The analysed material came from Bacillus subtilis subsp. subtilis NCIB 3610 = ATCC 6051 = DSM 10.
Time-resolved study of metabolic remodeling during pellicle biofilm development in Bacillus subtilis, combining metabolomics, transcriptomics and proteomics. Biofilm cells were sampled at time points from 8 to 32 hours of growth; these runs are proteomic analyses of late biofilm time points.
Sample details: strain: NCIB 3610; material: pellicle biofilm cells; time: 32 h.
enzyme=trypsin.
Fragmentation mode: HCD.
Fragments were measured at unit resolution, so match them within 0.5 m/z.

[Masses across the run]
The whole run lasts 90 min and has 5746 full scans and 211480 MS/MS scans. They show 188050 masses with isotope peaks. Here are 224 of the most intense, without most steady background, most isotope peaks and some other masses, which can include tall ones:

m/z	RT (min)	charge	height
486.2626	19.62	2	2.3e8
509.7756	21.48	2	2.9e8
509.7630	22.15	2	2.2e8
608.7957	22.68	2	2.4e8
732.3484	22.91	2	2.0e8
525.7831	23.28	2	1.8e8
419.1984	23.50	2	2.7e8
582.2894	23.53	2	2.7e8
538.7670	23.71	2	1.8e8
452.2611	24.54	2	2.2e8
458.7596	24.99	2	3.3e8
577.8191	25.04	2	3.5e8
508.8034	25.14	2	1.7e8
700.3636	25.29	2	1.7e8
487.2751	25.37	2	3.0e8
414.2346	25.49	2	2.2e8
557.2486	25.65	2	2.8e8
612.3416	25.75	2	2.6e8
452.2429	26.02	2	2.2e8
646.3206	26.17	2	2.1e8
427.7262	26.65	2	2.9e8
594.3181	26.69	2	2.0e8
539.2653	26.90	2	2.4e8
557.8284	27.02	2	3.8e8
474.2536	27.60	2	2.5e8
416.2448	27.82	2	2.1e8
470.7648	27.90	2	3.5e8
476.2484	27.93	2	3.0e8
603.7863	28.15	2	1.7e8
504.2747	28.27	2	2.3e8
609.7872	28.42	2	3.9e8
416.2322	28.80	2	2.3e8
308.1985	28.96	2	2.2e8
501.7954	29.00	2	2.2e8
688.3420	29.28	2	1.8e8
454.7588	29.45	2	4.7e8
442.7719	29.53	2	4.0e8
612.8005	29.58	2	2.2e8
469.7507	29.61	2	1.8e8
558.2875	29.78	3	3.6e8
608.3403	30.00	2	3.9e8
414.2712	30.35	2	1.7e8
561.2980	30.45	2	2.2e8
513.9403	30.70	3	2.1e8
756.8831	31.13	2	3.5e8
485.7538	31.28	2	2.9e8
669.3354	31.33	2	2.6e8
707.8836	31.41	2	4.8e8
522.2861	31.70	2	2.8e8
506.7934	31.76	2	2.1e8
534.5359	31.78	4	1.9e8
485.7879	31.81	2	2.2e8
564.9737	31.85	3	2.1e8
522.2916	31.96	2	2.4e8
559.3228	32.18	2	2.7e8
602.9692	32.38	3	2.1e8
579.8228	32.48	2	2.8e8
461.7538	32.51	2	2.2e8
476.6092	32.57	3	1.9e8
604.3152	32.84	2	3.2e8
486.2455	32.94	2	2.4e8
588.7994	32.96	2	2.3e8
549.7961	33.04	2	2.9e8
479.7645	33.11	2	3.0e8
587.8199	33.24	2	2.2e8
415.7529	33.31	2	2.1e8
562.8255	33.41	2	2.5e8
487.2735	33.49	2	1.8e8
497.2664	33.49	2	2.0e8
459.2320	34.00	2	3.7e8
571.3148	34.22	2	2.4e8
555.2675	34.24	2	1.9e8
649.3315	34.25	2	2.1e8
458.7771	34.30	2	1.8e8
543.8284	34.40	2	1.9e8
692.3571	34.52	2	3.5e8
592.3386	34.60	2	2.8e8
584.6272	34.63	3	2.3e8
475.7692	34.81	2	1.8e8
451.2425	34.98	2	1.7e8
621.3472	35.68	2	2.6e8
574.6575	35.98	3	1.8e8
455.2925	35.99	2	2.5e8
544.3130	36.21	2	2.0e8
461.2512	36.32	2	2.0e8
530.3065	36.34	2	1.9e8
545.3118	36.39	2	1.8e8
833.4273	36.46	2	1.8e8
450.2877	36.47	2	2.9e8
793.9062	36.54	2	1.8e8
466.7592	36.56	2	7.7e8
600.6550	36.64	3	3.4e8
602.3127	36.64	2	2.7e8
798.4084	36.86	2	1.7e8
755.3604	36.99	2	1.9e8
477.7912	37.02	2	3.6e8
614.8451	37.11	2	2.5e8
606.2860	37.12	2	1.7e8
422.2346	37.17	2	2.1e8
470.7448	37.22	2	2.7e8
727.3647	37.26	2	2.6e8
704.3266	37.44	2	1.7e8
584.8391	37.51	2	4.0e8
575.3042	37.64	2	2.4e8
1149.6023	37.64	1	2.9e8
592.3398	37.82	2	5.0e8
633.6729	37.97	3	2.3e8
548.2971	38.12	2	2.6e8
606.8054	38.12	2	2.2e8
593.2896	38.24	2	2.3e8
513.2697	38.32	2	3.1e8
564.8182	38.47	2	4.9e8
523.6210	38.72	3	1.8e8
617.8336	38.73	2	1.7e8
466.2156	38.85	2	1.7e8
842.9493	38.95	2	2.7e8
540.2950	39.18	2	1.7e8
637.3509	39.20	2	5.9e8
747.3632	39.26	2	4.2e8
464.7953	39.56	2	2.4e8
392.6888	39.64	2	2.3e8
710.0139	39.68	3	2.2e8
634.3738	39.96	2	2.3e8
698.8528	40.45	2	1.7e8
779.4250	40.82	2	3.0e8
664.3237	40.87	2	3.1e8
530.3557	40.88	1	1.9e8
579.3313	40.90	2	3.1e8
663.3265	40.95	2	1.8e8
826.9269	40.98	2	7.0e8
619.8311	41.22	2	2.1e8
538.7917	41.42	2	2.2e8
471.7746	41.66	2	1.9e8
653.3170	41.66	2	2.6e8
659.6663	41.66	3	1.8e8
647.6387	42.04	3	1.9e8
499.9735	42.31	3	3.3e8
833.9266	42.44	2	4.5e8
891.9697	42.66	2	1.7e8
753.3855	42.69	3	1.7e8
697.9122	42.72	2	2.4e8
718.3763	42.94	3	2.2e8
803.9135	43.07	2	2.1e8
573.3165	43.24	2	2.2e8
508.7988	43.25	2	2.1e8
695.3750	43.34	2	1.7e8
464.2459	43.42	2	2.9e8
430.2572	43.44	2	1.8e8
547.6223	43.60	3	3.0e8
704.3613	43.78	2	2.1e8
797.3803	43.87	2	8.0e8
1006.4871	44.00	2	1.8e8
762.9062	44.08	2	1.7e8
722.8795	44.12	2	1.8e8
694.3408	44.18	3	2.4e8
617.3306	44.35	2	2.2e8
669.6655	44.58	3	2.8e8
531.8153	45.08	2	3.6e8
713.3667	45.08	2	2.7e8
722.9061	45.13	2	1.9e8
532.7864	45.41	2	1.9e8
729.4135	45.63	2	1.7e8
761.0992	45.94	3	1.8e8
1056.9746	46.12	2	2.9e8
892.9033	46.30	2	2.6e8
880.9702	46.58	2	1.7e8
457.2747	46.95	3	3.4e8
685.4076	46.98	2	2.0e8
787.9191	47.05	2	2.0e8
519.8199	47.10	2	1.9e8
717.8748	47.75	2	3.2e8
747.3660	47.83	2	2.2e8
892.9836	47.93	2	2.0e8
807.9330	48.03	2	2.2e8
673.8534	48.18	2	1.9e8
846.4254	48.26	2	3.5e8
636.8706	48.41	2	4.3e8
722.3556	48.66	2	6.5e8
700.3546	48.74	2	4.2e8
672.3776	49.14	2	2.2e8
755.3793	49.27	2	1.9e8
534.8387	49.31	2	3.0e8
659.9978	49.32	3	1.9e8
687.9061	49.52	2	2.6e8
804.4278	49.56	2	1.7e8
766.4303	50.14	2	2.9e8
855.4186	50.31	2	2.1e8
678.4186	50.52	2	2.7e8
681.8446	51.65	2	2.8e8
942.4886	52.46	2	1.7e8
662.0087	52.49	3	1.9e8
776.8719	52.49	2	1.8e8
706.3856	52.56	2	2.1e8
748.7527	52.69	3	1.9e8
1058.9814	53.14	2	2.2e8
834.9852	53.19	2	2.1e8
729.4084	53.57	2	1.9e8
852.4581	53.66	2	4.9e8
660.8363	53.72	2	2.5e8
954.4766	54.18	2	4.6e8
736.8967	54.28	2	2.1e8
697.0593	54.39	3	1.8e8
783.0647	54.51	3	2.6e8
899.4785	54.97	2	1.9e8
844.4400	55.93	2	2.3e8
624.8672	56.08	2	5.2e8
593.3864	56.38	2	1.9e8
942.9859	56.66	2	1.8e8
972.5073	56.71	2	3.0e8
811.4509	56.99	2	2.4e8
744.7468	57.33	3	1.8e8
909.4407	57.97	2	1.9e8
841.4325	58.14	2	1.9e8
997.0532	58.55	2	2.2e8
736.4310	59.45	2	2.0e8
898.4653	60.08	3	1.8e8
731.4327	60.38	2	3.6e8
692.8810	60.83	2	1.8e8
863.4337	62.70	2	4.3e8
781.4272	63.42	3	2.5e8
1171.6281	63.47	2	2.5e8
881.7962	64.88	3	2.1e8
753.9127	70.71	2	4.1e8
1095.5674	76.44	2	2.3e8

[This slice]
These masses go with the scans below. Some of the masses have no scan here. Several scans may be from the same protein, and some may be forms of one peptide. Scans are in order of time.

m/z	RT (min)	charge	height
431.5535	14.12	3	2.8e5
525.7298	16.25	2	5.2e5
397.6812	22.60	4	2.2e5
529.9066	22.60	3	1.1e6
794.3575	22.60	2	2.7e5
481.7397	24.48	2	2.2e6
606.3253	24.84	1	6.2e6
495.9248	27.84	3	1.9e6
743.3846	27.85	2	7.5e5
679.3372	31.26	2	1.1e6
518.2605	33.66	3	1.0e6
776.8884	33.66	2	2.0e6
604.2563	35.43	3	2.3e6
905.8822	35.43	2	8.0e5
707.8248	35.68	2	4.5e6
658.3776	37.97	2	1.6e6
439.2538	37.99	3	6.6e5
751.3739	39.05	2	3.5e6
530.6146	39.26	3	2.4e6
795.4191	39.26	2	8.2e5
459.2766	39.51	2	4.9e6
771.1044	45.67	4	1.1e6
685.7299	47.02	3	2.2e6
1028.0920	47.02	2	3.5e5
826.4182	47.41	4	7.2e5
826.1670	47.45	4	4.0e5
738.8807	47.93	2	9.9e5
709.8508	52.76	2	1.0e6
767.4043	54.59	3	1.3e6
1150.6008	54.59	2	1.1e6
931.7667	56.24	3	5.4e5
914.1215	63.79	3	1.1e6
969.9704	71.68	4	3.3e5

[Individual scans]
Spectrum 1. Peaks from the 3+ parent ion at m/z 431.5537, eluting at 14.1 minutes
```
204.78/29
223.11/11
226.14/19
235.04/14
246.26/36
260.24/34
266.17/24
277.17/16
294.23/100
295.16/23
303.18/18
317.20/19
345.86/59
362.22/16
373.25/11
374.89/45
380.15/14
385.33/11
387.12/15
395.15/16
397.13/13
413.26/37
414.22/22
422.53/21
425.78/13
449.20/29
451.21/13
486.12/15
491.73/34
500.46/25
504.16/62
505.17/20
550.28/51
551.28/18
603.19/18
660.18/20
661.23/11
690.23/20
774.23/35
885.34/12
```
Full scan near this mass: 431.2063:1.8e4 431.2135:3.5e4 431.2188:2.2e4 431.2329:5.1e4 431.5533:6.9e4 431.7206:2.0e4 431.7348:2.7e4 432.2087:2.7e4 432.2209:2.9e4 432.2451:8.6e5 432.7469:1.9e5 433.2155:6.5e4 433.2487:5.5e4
Hits:
- RHPQNGVEAER | 99%
Source protein: Putative formate dehydrogenase YrhE (yrhE, Q795Y4)
Assignments: 504.16 (y4), 345.86 (b6 2+), 774.23 (y7), 260.24 (b4 2+), 500.46 (y9 2+), 266.17 (a2), 660.18 (y6), 505.17 (y4 isotope), 690.23 (b6), 317.20 (b5 2+), 603.19 (y5), 395.15 (b7 2+), 486.12 (y4-H2O or b9-H2O 2+), 425.78 (parent-H2O 3+), 885.34 (y8-NH3), 661.23 (y6 isotope)

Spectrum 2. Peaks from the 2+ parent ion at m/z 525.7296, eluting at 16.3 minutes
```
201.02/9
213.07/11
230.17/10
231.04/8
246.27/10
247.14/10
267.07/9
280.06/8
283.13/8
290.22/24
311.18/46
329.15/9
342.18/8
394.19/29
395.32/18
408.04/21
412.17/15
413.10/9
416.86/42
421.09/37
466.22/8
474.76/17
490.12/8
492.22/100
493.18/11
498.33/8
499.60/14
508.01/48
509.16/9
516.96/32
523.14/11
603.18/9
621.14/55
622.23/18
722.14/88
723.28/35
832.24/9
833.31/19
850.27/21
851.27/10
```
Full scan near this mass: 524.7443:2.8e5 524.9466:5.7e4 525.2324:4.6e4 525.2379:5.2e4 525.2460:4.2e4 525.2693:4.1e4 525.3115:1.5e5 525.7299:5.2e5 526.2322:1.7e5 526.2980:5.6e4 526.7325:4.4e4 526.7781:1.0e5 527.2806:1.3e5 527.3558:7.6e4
Hits:
- EAQTEAMDR | 99%
Source protein: Putative formate dehydrogenase YrhE (yrhE, Q795Y4)
Assignments: 492.22 (y4), 722.14 (y6), 621.14 (y5), 311.18 (y5 2+ or b3-H2O), 421.09 (y3), 723.28 (y6 isotope), 516.96 (parent-H2O 2+), 290.22 (y2), 850.27 (y7), 833.31 (y7-NH3), 622.23 (y5 isotope), 412.17 (b4-H2O), 493.18 (y4 isotope), 851.27 (y7 isotope), 201.02 (b2), 329.15 (b3), 832.24 (y7-H2O), 603.18 (y5-H2O)

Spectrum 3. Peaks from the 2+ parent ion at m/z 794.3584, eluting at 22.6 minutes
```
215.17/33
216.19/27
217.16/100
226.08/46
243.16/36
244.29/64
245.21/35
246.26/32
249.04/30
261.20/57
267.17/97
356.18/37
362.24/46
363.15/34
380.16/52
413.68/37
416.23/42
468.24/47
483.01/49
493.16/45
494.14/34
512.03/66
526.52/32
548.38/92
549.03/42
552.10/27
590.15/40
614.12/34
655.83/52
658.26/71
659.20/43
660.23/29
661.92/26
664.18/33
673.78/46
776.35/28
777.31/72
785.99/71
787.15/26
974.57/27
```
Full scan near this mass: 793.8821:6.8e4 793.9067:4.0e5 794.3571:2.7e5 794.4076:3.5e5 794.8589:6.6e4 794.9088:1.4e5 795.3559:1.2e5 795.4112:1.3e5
Hits:
- MLEHFHEGNMTNK | 95%
Source protein: Putative formate dehydrogenase YrhE (yrhE, Q795Y4)
Assignments: 217.16 (a2), 658.26 (b5), 261.20 (y2), 362.24 (y3), 493.16 (y4 or b4-H2O), 356.18 (b3-H2O), 243.16 (y2-H2O), 776.35 (y7-NH3)

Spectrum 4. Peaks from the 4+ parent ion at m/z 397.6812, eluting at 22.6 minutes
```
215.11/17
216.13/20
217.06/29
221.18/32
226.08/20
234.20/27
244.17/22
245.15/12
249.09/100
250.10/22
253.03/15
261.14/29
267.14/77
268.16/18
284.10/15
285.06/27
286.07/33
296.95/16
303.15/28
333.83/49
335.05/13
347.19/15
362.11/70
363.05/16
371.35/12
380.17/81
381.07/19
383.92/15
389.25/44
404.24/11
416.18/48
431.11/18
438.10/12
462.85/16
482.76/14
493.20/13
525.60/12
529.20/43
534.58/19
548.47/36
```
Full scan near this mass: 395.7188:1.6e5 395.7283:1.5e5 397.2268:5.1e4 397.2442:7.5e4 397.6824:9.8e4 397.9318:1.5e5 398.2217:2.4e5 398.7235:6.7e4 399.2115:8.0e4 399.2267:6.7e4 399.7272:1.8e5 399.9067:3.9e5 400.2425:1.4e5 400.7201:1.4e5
Hits:
- MLEHFHEGNMTNK | 90%
Source protein: Putative formate dehydrogenase YrhE (yrhE, Q795Y4)
Assignments: 362.11 (y3), 548.47 (b9 2+), 217.06 (a2), 261.14 (y2), 363.05 (y3 isotope), 462.85 (b7 2+), 493.20 (y4)

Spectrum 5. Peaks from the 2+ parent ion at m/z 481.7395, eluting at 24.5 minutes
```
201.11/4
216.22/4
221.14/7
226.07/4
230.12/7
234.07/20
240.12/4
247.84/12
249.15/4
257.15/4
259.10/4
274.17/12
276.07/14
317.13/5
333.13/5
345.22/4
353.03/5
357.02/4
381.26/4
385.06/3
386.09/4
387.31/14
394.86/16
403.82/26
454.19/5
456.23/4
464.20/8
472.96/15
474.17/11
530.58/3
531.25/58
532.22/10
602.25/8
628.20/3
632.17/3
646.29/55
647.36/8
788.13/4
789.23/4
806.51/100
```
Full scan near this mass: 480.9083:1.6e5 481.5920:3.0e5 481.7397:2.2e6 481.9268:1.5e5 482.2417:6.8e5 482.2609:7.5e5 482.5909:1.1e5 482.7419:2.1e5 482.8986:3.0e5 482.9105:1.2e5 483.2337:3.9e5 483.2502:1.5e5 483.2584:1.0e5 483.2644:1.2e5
Hits:
- GVC[+57.0215]DGSLVR | 99%
Source protein: Putative formate dehydrogenase YrhE (yrhE, Q795Y4)
Assignments: 806.51 (y7), 531.25 (y5), 646.29 (y6), 403.82 (y7 2+), 394.86 (y7-H2O 2+), 472.96 (parent-H2O 2+), 387.31 (y3), 274.17 (y2), 532.22 (y5 isotope), 647.36 (y6 isotope), 317.13 (b3), 456.23 (y4-H2O), 628.20 (y6-H2O)

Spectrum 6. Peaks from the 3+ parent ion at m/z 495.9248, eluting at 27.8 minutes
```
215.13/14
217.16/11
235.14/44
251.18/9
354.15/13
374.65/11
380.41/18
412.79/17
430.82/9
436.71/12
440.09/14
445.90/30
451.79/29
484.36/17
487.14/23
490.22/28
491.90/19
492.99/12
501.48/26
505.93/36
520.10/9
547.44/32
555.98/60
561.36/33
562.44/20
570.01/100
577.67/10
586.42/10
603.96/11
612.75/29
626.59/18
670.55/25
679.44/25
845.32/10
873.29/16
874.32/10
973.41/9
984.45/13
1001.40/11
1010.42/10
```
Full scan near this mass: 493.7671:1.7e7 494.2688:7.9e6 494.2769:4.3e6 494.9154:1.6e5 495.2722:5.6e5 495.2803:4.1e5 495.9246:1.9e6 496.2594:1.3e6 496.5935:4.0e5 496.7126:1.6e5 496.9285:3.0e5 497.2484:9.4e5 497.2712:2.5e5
Hits:
- KWNRPGYVHLTD | 99%
Source protein: Putative formate dehydrogenase YrhE (yrhE, Q795Y4)
Assignments: 570.01 (b9 2+), 235.14 (y2), 490.22 (parent-H2O 3+), 501.48 (b8 2+), 679.44 (y11 2+), 626.59 (b10 2+), 380.41 (b9 3+), 215.13 (b3 2+), 217.16 (y2-H2O), 1001.40 (b8), 586.42 (y10 2+)

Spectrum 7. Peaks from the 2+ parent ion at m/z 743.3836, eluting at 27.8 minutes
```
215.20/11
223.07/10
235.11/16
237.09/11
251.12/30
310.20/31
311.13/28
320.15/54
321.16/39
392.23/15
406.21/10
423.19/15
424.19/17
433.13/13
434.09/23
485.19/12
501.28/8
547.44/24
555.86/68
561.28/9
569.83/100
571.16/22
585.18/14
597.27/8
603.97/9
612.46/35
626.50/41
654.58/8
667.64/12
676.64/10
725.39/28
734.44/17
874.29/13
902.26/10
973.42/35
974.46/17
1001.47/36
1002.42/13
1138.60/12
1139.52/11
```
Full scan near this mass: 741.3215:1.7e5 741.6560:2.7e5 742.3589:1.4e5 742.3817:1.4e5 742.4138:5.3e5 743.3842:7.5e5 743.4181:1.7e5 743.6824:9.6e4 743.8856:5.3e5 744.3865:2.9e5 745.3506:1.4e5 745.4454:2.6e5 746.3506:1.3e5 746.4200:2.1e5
Same neutral mass as scan 6, at another charge and at about the same time. Recurring here: scan 6's b8, b8 2+, b9 2+, b10 2+ and y2.
Hits:
- KWNRPGYVHLTD | 99%
Source protein: Putative formate dehydrogenase YrhE (yrhE, Q795Y4)
Assignments: 569.83 (b9 2+), 626.50 (b10 2+), 1001.47 (b8), 734.44 (parent-H2O 2+), 235.11 (y2), 585.18 (b4), 1002.42 (b8 isotope), 1138.60 (b9), 485.19 (y4), 902.26 (b7), 501.28 (b8 2+)

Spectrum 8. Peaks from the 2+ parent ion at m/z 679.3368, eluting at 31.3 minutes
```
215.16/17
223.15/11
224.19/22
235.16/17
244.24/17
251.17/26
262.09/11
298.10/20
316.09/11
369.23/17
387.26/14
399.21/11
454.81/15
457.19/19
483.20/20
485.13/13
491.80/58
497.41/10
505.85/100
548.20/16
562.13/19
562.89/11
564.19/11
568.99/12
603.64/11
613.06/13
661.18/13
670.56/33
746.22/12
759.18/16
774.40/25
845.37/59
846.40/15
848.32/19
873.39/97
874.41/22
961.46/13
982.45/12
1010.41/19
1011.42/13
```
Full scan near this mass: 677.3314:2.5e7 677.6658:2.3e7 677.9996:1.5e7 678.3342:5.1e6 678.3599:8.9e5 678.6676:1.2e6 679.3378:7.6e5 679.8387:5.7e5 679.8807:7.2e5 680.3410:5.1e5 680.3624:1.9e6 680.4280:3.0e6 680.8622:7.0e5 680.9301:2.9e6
Compared with scan 6, this peptide measures about 128.09 Da lighter. The peaks in common include that scan's y2. Shifted by that mass, divided by the ion's charge: scan 6's b8 to 873.39 (b7 here), b9 2+ to 505.85 (b8 2+ here).
Hits:
- WNRPGYVHLTD | 99%
Source protein: Putative formate dehydrogenase YrhE (yrhE, Q795Y4)
Assignments: 505.85 (b8 2+), 873.39 (b7), 670.56 (parent-H2O 2+), 774.40 (b6), 874.41 (b7 isotope), 457.19 (b3), 1010.41 (b8), 235.16 (y2), 485.13 (y4), 1011.42 (b8 isotope)

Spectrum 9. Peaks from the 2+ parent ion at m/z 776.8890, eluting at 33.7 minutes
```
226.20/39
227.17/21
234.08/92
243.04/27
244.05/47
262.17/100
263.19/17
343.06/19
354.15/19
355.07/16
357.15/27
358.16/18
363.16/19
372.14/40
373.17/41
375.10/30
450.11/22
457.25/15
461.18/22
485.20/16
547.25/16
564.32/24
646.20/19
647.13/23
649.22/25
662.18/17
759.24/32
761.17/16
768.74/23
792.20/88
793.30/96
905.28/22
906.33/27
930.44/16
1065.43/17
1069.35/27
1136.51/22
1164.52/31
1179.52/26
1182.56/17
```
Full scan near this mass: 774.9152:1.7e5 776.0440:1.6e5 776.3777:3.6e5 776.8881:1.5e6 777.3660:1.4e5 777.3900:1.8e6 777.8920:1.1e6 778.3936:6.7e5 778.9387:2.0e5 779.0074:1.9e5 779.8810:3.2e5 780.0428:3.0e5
Hits:
- KNELYLPMNSTDK | 99%
Source protein: Putative formate dehydrogenase YrhE (yrhE, Q795Y4)
Assignments: 262.17 (y2), 792.20 (y7), 244.05 (y2-H2O), 372.14 (b3), 243.04 (b2), 564.32 (y5), 905.28 (y8), 450.11 (y4), 363.16 (y3), 354.15 (b3-H2O), 485.20 (b4), 547.25 (y5-NH3), 761.17 (b6), 457.25 (a4)

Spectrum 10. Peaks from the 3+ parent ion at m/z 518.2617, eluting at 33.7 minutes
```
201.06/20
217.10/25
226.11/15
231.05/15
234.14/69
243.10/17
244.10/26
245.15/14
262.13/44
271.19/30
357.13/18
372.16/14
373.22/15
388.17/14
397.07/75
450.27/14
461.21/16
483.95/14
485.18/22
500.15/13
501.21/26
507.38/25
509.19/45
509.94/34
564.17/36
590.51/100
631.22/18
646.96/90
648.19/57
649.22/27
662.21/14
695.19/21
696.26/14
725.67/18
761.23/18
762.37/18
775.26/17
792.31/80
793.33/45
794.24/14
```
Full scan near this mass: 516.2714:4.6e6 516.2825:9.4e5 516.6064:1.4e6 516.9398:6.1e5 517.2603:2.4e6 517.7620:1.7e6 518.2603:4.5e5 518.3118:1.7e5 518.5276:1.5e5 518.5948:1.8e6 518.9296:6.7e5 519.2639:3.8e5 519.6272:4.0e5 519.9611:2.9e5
Same neutral mass as scan 9, at another charge and at about the same time. Recurring here: that scan's b2, b4, b6, y2, y4, y5 and y7.
Hits:
- KNELYLPMNSTDK | 99%
Source protein: Putative formate dehydrogenase YrhE (yrhE, Q795Y4)
Assignments: 792.31 (y7), 397.07 (y7 2+), 793.33 (y7 isotope), 262.13 (y2), 564.17 (y5), 244.10 (y2-H2O), 485.18 (b4), 695.19 (y6), 631.22 (b5-NH3), 761.23 (b6), 243.10 (b2), 775.26 (y7-NH3), 372.16 (b3 or b6-H2O 2+), 450.27 (y4)

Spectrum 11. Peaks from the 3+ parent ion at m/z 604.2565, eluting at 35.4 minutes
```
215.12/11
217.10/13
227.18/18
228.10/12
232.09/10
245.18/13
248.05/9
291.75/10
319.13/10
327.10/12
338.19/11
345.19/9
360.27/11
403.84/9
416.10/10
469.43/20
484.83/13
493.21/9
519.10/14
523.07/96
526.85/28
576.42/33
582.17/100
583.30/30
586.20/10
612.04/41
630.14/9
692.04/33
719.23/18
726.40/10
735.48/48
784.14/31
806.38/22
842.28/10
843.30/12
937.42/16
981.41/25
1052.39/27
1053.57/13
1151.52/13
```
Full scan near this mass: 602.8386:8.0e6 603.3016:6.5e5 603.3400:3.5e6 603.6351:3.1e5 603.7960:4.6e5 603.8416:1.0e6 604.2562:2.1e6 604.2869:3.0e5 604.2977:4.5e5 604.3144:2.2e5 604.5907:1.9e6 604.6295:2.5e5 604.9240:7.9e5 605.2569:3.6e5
Hits:
- EDPSC[+57.0215]AVDMSHPFYR | 99%
Source protein: Putative formate dehydrogenase YrhE (yrhE, Q795Y4)
Assignments: 582.17 (y4), 523.07 (y13 3+), 735.48 (y12 2+), 612.04 (y10 2+), 576.42 (y9 2+), 692.04 (y11 2+), 784.14 (y13 2+), 583.30 (y4 isotope), 526.85 (y8 2+), 1052.39 (y8), 806.38 (y6), 469.43 (y7 2+), 719.23 (y5), 937.42 (y7), 1053.57 (y8 isotope), 1151.52 (y9), 245.18 (b2), 217.10 (a2), 338.19 (y2), 360.27 (y5 2+), 291.75 (y4 2+), 726.40 (y12-H2O 2+), 403.84 (y6 2+)

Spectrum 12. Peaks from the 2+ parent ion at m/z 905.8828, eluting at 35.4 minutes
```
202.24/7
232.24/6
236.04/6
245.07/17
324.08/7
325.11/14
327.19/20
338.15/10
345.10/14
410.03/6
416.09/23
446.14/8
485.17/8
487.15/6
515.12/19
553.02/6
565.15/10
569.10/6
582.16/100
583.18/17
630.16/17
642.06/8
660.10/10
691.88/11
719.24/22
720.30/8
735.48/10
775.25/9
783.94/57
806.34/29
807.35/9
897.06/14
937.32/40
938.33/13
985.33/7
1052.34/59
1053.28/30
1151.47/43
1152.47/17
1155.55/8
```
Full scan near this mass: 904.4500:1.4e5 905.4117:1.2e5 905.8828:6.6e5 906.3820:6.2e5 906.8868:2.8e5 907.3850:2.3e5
The same neutral mass as scan 11, at another charge and at about the same time. Recurring here: scan 11's y5, y6, y7, y8, y9, y11 2+, y12 2+ and y13 2+.
Hits:
- EDPSC[+57.0215]AVDMSHPFYR | 99%
Source protein: Putative formate dehydrogenase YrhE (yrhE, Q795Y4)
Assignments: 582.16 (y4), 1052.34 (y8), 783.94 (y13 2+), 1151.47 (y9), 937.32 (y7), 1053.28 (y8 isotope), 806.34 (y6), 719.24 (y5), 245.07 (b2), 583.18 (y4 isotope), 1152.47 (y9 isotope), 897.06 (parent-H2O 2+), 938.33 (y7 isotope), 691.88 (y11 2+), 565.15 (y4-NH3), 735.48 (y12 2+), 660.10 (b6), 338.15 (y2), 807.35 (y6 isotope), 485.17 (y3), 642.06 (b6-H2O), 720.30 (y5 isotope), 324.08 (b3-H2O)

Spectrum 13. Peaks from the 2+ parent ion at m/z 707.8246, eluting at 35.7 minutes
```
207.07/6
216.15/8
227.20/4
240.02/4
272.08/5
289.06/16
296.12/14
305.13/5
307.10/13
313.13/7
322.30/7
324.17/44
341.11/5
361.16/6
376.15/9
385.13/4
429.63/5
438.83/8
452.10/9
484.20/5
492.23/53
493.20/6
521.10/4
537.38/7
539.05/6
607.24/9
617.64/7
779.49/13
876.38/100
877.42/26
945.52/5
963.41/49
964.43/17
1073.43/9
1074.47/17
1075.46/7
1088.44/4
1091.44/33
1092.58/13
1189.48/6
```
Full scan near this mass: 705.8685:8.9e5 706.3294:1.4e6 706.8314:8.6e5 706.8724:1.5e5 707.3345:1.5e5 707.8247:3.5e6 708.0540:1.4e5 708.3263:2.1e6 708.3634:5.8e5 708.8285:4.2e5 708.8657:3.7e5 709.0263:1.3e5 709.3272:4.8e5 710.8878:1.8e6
Hits:
- YC[+57.0215]QSPATDGLFR | 99%
Source protein: Putative formate dehydrogenase YrhE (yrhE, Q795Y4)
Assignments: 876.38 (y8), 492.23 (y4), 963.41 (y9), 324.17 (b2), 1091.44 (y10), 877.42 (y8 isotope), 1074.47 (y10-NH3), 964.43 (y9 isotope), 296.12 (a2), 1092.58 (y10 isotope), 779.49 (y7), 607.24 (y5), 452.10 (b3), 1073.43 (y10-H2O), 438.83 (y8 2+), 537.38 (y10-H2O 2+), 322.30 (y2), 493.20 (y4 isotope), 539.05 (b4), 429.63 (y8-H2O 2+), 305.13 (y2-NH3), 945.52 (y9-H2O), 521.10 (b4-H2O)

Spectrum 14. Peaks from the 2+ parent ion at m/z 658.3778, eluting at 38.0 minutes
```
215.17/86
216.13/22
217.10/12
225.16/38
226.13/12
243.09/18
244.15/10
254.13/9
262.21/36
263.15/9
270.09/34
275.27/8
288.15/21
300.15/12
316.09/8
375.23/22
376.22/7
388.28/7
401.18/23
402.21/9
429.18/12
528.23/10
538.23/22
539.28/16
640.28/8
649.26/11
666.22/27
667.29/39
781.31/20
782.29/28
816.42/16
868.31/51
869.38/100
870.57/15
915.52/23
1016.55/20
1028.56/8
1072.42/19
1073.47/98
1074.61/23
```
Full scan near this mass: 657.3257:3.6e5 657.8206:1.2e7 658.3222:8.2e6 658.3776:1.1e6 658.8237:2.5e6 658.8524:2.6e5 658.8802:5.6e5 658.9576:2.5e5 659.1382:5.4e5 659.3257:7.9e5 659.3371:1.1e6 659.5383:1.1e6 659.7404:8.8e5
Hits:
- DTALVDEALLKK | 90%
Source protein: PTS system N-acetylglucosamine-specific EIICB component (nagP, O34521)
Assignments: 270.09 (b3-H2O), 915.52 (y8), 401.18 (b4), 288.15 (b3), 816.42 (y7), 649.26 (parent-H2O 2+), 275.27 (y2), 1028.56 (y9), 388.28 (y3)

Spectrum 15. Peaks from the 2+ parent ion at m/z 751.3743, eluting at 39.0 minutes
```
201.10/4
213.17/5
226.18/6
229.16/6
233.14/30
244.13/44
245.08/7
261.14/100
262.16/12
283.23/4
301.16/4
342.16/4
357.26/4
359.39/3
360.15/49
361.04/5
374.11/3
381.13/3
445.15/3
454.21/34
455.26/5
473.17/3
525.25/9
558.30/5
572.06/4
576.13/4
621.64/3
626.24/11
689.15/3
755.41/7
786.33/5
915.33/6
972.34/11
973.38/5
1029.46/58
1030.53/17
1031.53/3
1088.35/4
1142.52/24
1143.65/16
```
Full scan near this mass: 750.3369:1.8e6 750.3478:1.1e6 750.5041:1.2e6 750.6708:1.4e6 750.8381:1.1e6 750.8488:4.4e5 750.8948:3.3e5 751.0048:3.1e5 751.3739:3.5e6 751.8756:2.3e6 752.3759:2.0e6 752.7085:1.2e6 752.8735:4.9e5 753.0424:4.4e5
Hits:
- MEVLGGC[+57.0215]ETAPLPK | 99%
Source protein: Putative formate dehydrogenase YrhE (yrhE, Q795Y4)
Assignments: 261.14 (b2), 1029.46 (y10), 360.15 (b3), 244.13 (y2), 454.21 (y4), 233.14 (a2), 1142.52 (y11), 1030.53 (y10 isotope), 1143.65 (y11 isotope), 972.34 (y9), 626.24 (y6), 525.25 (y5), 755.41 (y7), 915.33 (y8), 226.18 (y2-H2O), 973.38 (y9 isotope), 361.04 (b3 isotope), 342.16 (b3-H2O), 357.26 (y3), 445.15 (a4), 473.17 (b4)

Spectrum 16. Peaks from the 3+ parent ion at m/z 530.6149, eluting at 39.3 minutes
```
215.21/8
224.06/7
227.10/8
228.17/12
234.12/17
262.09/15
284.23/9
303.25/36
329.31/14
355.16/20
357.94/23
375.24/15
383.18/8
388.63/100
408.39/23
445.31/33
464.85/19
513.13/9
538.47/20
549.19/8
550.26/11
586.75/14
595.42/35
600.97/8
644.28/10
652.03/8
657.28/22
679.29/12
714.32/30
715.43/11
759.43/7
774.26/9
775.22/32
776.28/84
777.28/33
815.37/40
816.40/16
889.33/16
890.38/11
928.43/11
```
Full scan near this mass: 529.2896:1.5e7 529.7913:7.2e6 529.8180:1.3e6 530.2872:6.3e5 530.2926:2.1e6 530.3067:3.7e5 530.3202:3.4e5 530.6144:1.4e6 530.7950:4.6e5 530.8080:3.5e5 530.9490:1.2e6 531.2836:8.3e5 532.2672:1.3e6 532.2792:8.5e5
Hits:
- ESAINFLTGPAADKR | 99%
Source protein: Putative formate dehydrogenase YrhE (yrhE, Q795Y4)
Assignments: 388.63 (b7 2+), 815.37 (y8), 303.25 (y2), 595.42 (y11 2+), 775.22 (b7), 714.32 (y7), 408.39 (y8 2+), 357.94 (y7 2+), 657.28 (y6), 538.47 (y10 2+), 464.85 (y9 2+), 816.40 (y8 isotope), 329.31 (y6 2+), 928.43 (y9), 715.43 (y7 isotope), 644.28 (b6-H2O or b13 2+), 652.03 (y12 2+), 383.18 (b4-H2O)

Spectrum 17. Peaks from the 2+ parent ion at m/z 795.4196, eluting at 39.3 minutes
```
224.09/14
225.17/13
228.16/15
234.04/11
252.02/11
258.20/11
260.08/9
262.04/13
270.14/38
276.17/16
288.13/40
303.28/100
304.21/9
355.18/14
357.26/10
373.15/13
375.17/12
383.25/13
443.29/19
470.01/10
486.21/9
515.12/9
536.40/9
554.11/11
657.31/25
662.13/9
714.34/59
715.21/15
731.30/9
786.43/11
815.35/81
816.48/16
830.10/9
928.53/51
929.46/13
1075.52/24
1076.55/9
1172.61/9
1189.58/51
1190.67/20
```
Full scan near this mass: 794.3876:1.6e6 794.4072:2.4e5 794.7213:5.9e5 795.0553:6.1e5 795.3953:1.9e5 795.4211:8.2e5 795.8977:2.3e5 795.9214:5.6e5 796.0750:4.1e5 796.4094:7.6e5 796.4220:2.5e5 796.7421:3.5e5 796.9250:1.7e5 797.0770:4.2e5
The same neutral mass as scan 16, at another charge and at about the same time. Recurring here: scan 16's y2, y6, y7, y8 and y9.
Hits:
- ESAINFLTGPAADKR | 99%
Source protein: Putative formate dehydrogenase YrhE (yrhE, Q795Y4)
Assignments: 303.28 (y2), 815.35 (y8), 714.34 (y7), 928.53 (y9), 1189.58 (y11), 288.13 (b3), 270.14 (b3-H2O), 657.31 (y6), 1075.52 (y10), 1190.67 (y11 isotope), 816.48 (y8 isotope), 715.21 (y7 isotope), 373.15 (a4), 929.46 (y9 isotope), 383.25 (b4-H2O), 786.43 (parent-H2O 2+), 1076.55 (y10 isotope), 662.13 (b6), 1172.61 (b12 or y11-NH3), 260.08 (a3), 515.12 (b5)

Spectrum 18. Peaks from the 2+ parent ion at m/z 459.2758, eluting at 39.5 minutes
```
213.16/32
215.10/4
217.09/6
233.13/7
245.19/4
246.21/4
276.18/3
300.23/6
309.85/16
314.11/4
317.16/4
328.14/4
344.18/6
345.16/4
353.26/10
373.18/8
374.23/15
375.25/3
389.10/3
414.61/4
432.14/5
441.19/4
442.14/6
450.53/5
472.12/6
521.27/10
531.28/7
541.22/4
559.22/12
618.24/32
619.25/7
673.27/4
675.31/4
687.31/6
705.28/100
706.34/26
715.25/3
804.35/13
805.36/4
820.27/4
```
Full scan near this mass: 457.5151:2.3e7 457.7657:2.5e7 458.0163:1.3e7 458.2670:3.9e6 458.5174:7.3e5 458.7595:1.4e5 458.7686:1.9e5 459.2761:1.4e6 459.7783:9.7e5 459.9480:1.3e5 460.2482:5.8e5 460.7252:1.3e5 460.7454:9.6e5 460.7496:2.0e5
Hits:
- LVSPFGAVK | 99%
Source protein: Putative formate dehydrogenase YrhE (yrhE, Q795Y4)
Assignments: 705.28 (y7), 213.16 (b2), 618.24 (y6), 706.34 (y7 isotope), 309.85 (y6 2+), 374.23 (y4), 804.35 (y8), 353.26 (y7 2+), 521.27 (y5), 619.25 (y6 isotope), 687.31 (y7-H2O), 246.21 (y2), 805.36 (y8 isotope), 317.16 (y3), 375.25 (y4 isotope)

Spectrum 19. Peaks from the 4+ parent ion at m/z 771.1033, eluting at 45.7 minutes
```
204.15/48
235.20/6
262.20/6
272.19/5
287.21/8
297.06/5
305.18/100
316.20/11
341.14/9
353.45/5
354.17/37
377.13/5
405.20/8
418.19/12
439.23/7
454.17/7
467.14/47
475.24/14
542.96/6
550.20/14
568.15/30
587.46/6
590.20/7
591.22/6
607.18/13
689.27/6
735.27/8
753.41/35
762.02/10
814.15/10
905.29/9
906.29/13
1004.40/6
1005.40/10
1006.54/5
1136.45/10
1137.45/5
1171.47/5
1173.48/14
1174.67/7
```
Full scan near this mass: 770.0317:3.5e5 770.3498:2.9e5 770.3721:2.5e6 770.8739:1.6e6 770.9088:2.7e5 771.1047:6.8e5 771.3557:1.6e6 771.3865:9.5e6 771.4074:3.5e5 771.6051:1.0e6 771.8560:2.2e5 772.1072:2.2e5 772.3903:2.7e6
Hits:
- GHNNVQGAC[+57.0215]DMGTLPGWLPGYQHITDDK | 60%
- something else | 40%
Source protein: Putative formate dehydrogenase YrhE (yrhE, Q795Y4), if the peptide is right
Assignments: 354.17 (b7 2+), 1173.48 (y10), 814.15 (y14 2+), 405.20 (b4-H2O), 1174.67 (y10 isotope), 689.27 (b7-H2O), 262.20 (y2), 587.46 (y10 2+), 377.13 (y3)

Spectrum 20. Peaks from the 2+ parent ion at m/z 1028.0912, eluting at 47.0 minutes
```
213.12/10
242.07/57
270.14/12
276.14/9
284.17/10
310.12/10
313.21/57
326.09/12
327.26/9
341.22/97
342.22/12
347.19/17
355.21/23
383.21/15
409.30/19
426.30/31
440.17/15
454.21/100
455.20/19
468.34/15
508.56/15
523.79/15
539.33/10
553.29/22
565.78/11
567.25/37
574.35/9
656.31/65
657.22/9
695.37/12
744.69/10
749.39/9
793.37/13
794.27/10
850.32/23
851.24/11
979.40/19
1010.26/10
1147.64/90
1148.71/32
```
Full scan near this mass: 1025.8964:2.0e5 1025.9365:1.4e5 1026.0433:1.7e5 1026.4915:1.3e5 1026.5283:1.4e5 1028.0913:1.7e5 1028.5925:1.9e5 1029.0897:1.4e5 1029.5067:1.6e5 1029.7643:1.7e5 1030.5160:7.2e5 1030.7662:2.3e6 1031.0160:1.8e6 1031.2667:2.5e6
Hits:
- AGLVIIVGANPAEGHPVLATR | 99%
Source protein: Putative formate dehydrogenase YrhE (yrhE, Q795Y4)
Assignments: 454.21 (b5), 341.22 (b4), 1147.64 (y11), 656.31 (y6), 313.21 (a4), 242.07 (b3), 567.25 (b6), 1148.71 (y11 isotope), 426.30 (a5), 850.32 (y8), 979.40 (y9), 455.20 (b5 isotope), 347.19 (y3), 793.37 (y7), 695.37 (a8 or y14 2+), 851.24 (y8 isotope), 539.33 (a6), 276.14 (y2), 574.35 (y11 2+), 657.22 (y6 isotope)

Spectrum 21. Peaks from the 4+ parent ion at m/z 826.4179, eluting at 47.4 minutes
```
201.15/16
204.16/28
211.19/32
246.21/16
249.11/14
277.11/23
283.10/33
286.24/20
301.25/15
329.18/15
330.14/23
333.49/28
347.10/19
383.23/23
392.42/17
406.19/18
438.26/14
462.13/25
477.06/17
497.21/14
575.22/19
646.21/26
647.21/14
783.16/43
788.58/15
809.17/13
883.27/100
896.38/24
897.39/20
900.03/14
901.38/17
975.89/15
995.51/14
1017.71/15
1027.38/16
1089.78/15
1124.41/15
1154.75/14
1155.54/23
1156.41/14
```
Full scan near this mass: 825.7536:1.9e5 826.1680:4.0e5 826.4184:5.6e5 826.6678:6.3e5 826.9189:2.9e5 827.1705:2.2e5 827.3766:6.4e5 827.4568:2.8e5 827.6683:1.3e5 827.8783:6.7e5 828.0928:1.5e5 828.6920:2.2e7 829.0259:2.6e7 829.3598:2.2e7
Hits:
- AKFEEAYGVEIDGKPGLDNIQMLHAIEEGK as its M+1 isotope | 90%
- AKFEEAYGVEIDGKPGLDN[+0.9840]IQMLHAIEEGK | 5%
The extra dalton could be deamidation or an isotope peak.
Source protein: Putative formate dehydrogenase YrhE (yrhE, Q795Y4)
Assignments (top candidate): 883.27 (y16 2+), 783.16 (y7), 204.16 (y2), 646.21 (y6), 462.13 (y4), 896.38 (y8 or b8), 1155.54 (y10), 330.14 (b3-NH3), 347.10 (b3), 575.22 (y5), 392.42 (y7 2+), 1027.38 (y9), 329.18 (b3-H2O), 1017.71 (b19 2+), 1089.78 (y20 2+), 975.89 (y18 2+), 1124.41 (b10), 900.03 (y25 3+), 1156.41 (y10 isotope), 647.21 (y6 isotope), 995.51 (b9)

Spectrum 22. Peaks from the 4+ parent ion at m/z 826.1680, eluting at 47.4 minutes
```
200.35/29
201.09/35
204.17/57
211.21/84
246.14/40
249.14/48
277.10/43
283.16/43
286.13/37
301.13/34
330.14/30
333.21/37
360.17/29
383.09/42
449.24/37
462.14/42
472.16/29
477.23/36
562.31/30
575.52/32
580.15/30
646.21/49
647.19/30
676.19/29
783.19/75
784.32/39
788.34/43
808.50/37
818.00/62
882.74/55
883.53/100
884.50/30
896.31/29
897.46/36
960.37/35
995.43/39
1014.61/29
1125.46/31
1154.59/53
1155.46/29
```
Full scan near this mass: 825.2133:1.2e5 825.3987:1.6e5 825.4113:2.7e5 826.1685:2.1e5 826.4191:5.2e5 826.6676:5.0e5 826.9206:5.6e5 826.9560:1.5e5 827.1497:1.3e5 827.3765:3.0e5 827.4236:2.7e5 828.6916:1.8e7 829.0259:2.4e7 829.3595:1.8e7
Hits:
- AKFEEAYGVEIDGKPGLDNIQMLHAIEEGK | 99%
Source protein: Putative formate dehydrogenase YrhE (yrhE, Q795Y4)
Assignments: 783.19 (y7), 818.00 (b15 2+), 204.17 (y2), 882.74 (y16 2+), 1154.59 (y21 2+), 646.21 (y6), 462.14 (y4), 784.32 (y7 isotope), 995.43 (b9), 333.21 (y3), 960.37 (b18 2+), 330.14 (b3-NH3), 200.35 (b2), 896.31 (b8 or y8), 676.19 (b6)

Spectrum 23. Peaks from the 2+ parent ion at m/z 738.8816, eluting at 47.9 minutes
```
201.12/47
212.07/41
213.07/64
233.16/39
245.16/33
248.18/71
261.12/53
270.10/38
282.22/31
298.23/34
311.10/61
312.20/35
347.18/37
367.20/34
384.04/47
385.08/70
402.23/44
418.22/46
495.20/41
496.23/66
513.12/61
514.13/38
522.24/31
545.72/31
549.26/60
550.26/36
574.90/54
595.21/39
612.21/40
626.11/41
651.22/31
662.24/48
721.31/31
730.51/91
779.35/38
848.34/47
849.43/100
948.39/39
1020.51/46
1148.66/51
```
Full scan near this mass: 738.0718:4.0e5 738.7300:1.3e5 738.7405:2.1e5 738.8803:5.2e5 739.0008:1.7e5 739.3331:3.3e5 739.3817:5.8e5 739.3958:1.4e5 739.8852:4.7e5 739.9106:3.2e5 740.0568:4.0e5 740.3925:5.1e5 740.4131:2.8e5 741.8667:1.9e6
Hits:
- QGTDQVWLMAVTK | 99%
Source protein: Putative formate dehydrogenase YrhE (yrhE, Q795Y4)
Assignments: 248.18 (y2), 385.08 (b4-NH3), 513.12 (b5-NH3), 549.26 (y5), 662.24 (y6), 848.34 (y7), 384.04 (b4-H2O), 418.22 (y4), 402.23 (b4), 270.10 (b3-NH3), 347.18 (y3)

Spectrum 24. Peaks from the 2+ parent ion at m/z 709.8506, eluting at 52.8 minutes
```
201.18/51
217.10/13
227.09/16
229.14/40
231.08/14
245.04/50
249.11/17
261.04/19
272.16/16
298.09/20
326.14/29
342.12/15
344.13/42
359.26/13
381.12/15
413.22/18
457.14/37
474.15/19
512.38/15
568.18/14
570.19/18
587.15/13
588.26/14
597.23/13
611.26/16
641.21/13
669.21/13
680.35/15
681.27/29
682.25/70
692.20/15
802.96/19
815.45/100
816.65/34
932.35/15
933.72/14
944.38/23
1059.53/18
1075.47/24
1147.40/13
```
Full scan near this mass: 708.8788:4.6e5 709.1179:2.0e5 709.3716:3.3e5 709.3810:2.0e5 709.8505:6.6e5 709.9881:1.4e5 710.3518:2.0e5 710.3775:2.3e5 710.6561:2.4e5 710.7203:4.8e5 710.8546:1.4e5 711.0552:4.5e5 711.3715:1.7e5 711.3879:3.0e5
Hits:
- EDVMEPMIDLVK | 99%
Source protein: Putative formate dehydrogenase YrhE (yrhE, Q795Y4)
Assignments: 815.45 (y7), 245.04 (b2), 344.13 (b3), 229.14 (y2-NH3), 457.14 (b4-H2O), 326.14 (b3-H2O), 1075.47 (y9), 944.38 (y8), 474.15 (y4), 227.09 (b2-H2O), 342.12 (y3-NH3), 588.26 (y10 2+), 217.10 (a2), 359.26 (y3)

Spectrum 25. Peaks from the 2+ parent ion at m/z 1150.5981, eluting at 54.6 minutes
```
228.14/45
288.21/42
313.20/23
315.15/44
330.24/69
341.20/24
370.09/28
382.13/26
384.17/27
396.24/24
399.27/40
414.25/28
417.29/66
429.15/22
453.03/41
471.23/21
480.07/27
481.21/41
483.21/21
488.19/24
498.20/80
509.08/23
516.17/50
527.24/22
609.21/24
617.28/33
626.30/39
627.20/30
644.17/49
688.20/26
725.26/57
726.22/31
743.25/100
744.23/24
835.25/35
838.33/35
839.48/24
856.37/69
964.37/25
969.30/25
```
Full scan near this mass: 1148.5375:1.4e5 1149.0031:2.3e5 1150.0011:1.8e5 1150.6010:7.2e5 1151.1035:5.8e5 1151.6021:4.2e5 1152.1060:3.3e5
Hits:
- SGGQSVQVIIGPNVEFAAEELR | 99%
Source protein: PTS system N-acetylglucosamine-specific EIICB component (nagP, O34521)
Assignments: 743.25 (b8), 498.20 (b6-H2O), 330.24 (b4), 856.37 (b9), 417.29 (y3 or b5), 725.26 (b8-H2O), 516.17 (b6), 644.17 (b7), 288.21 (y2), 626.30 (b7-H2O), 835.25 (y7), 838.33 (b9-H2O), 617.28 (y5), 726.22 (b8-H2O isotope), 688.20 (y6), 964.37 (y8), 969.30 (b10), 488.19 (a6), 744.23 (b8 isotope), 313.20 (b4-NH3)

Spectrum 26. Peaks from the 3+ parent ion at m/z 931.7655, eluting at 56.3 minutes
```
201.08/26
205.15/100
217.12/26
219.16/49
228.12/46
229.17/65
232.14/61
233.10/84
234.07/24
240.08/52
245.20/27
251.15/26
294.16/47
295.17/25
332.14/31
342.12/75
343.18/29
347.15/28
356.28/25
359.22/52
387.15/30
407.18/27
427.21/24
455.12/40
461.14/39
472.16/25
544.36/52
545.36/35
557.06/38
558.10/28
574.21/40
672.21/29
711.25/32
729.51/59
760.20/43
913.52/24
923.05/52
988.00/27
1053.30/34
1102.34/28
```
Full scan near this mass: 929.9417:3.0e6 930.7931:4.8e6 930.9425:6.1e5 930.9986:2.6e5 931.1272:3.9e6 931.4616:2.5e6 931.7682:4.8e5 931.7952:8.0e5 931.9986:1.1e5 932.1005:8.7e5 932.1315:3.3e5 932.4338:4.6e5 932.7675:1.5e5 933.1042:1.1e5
Hits:
- FALSDWTEPAAFPEEYDLHINN[+0.9840]GR | 40%
- something else | 60%
Source protein: Putative formate dehydrogenase YrhE (yrhE, Q795Y4), if the peptide is right
Assignments: 232.14 (y2), 729.51 (y12 2+), 219.16 (b2), 574.21 (y5), 461.14 (y4), 711.25 (y6), 332.14 (b3), 1102.34 (y9), 347.15 (y3), 201.08 (b2-H2O), 356.28 (y6 2+), 913.52 (y16-H2O 2+)

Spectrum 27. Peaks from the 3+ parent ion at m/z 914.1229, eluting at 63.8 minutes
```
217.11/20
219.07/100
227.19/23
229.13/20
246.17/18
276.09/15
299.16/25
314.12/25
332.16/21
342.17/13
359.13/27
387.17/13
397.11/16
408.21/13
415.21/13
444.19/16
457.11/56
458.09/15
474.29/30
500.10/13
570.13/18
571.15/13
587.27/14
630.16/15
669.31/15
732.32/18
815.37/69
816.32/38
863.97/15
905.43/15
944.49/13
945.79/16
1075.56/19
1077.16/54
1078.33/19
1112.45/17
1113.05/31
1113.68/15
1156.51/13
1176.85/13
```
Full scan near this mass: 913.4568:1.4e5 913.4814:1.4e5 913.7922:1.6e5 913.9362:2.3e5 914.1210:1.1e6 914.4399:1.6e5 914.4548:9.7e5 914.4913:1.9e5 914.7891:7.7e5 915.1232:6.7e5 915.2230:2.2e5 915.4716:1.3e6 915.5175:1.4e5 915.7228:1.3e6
Relative to scan 24, this peptide measures about 1321.66 Da heavier. Shared peaks include that scan's y3, y4, y7, y8 and y9.
Hits:
- SMLGQAGFMTGIKEDVMEPMIDLVK | 90%
Source protein: Putative formate dehydrogenase YrhE (yrhE, Q795Y4)
Assignments: 219.07 (b2), 815.37 (y7), 1077.16 (y19 2+), 816.32 (y7 isotope), 1113.05 (y20 2+), 474.29 (y4), 359.13 (y3), 314.12 (b3-H2O), 332.16 (b3), 229.13 (y2-NH3), 1075.56 (y9), 246.17 (y2), 905.43 (b9-H2O), 587.27 (y5), 944.49 (y8), 408.21 (y7 2+), 1156.51 (y10-H2O), 1176.85 (y21 2+)

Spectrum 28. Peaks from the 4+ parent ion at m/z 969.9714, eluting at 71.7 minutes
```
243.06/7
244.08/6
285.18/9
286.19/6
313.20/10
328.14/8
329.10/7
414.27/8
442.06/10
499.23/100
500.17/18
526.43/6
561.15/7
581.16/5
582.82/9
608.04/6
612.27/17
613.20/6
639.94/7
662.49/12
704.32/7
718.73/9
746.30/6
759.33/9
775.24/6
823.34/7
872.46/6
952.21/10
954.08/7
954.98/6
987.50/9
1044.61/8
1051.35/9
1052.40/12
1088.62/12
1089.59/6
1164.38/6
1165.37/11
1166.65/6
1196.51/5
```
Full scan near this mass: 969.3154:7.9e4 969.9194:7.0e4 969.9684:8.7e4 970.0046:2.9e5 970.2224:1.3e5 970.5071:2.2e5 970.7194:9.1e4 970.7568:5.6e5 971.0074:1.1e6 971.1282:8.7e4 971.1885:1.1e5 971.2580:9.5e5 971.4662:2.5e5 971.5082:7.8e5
Hits: unknown

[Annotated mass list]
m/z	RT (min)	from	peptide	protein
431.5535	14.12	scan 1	RHPQNGVEAER	yrhE
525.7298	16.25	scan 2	EAQTEAMDR	yrhE
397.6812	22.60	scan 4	MLEHFHEGNMTNK	yrhE
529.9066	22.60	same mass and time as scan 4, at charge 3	MLEHFHEGNMTNK	yrhE
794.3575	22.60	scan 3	MLEHFHEGNMTNK	yrhE
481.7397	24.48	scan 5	GVC[+57.0215]DGSLVR	yrhE
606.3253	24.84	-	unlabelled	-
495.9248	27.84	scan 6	KWNRPGYVHLTD	yrhE
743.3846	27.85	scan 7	KWNRPGYVHLTD	yrhE
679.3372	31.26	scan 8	WNRPGYVHLTD	yrhE
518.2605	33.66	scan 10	KNELYLPMNSTDK	yrhE
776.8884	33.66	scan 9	KNELYLPMNSTDK	yrhE
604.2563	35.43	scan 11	EDPSC[+57.0215]AVDMSHPFYR	yrhE
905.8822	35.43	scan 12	EDPSC[+57.0215]AVDMSHPFYR	yrhE
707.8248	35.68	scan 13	YC[+57.0215]QSPATDGLFR	yrhE
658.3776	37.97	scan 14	DTALVDEALLKK	nagP
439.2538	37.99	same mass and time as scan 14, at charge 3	DTALVDEALLKK	nagP
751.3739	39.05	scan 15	MEVLGGC[+57.0215]ETAPLPK	yrhE
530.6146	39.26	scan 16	ESAINFLTGPAADKR	yrhE
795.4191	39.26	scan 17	ESAINFLTGPAADKR	yrhE
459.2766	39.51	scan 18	LVSPFGAVK	yrhE
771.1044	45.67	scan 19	GHNNVQGAC[+57.0215]DMGTLPGWLPGYQHITDDK (uncertain)	yrhE, if the peptide is right
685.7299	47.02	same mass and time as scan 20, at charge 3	AGLVIIVGANPAEGHPVLATR	yrhE
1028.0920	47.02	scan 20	AGLVIIVGANPAEGHPVLATR	yrhE
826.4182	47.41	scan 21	AKFEEAYGVEIDGKPGLDNIQMLHAIEEGK as its M+1 isotope	yrhE
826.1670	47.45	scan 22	AKFEEAYGVEIDGKPGLDNIQMLHAIEEGK	yrhE
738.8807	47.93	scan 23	QGTDQVWLMAVTK	yrhE
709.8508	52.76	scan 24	EDVMEPMIDLVK	yrhE
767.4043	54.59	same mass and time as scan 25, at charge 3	SGGQSVQVIIGPNVEFAAEELR	nagP
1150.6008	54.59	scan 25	SGGQSVQVIIGPNVEFAAEELR	nagP
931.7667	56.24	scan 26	FALSDWTEPAAFPEEYDLHINN[+0.9840]GR (only a guess)	yrhE, if the peptide is right
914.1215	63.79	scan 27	SMLGQAGFMTGIKEDVMEPMIDLVK	yrhE
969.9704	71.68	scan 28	unlabelled	-

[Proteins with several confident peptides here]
- Scans 1, 2, 3, 4, 5, 6, 7, 8, 9, 10, 11, 12, 13, 15, 16, 17, 18, 20, 21, 22, 23, 24 and 27: 17 peptides of Putative formate dehydrogenase YrhE (yrhE, Q795Y4). These scans cover residues 84-92, 133-147, 215-239, 395-406, 423-443, 477-489, 621-650, 833-845, 869-886, 897-924, 937-950 and 958-980 of its 980 residues. Scans 19 and 26 may belong here too.
- Scans 14 and 25: 2 peptides of PTS system N-acetylglucosamine-specific EIICB component (nagP, O34521). These scans cover residues 407-418 and 427-448 of its 452 residues.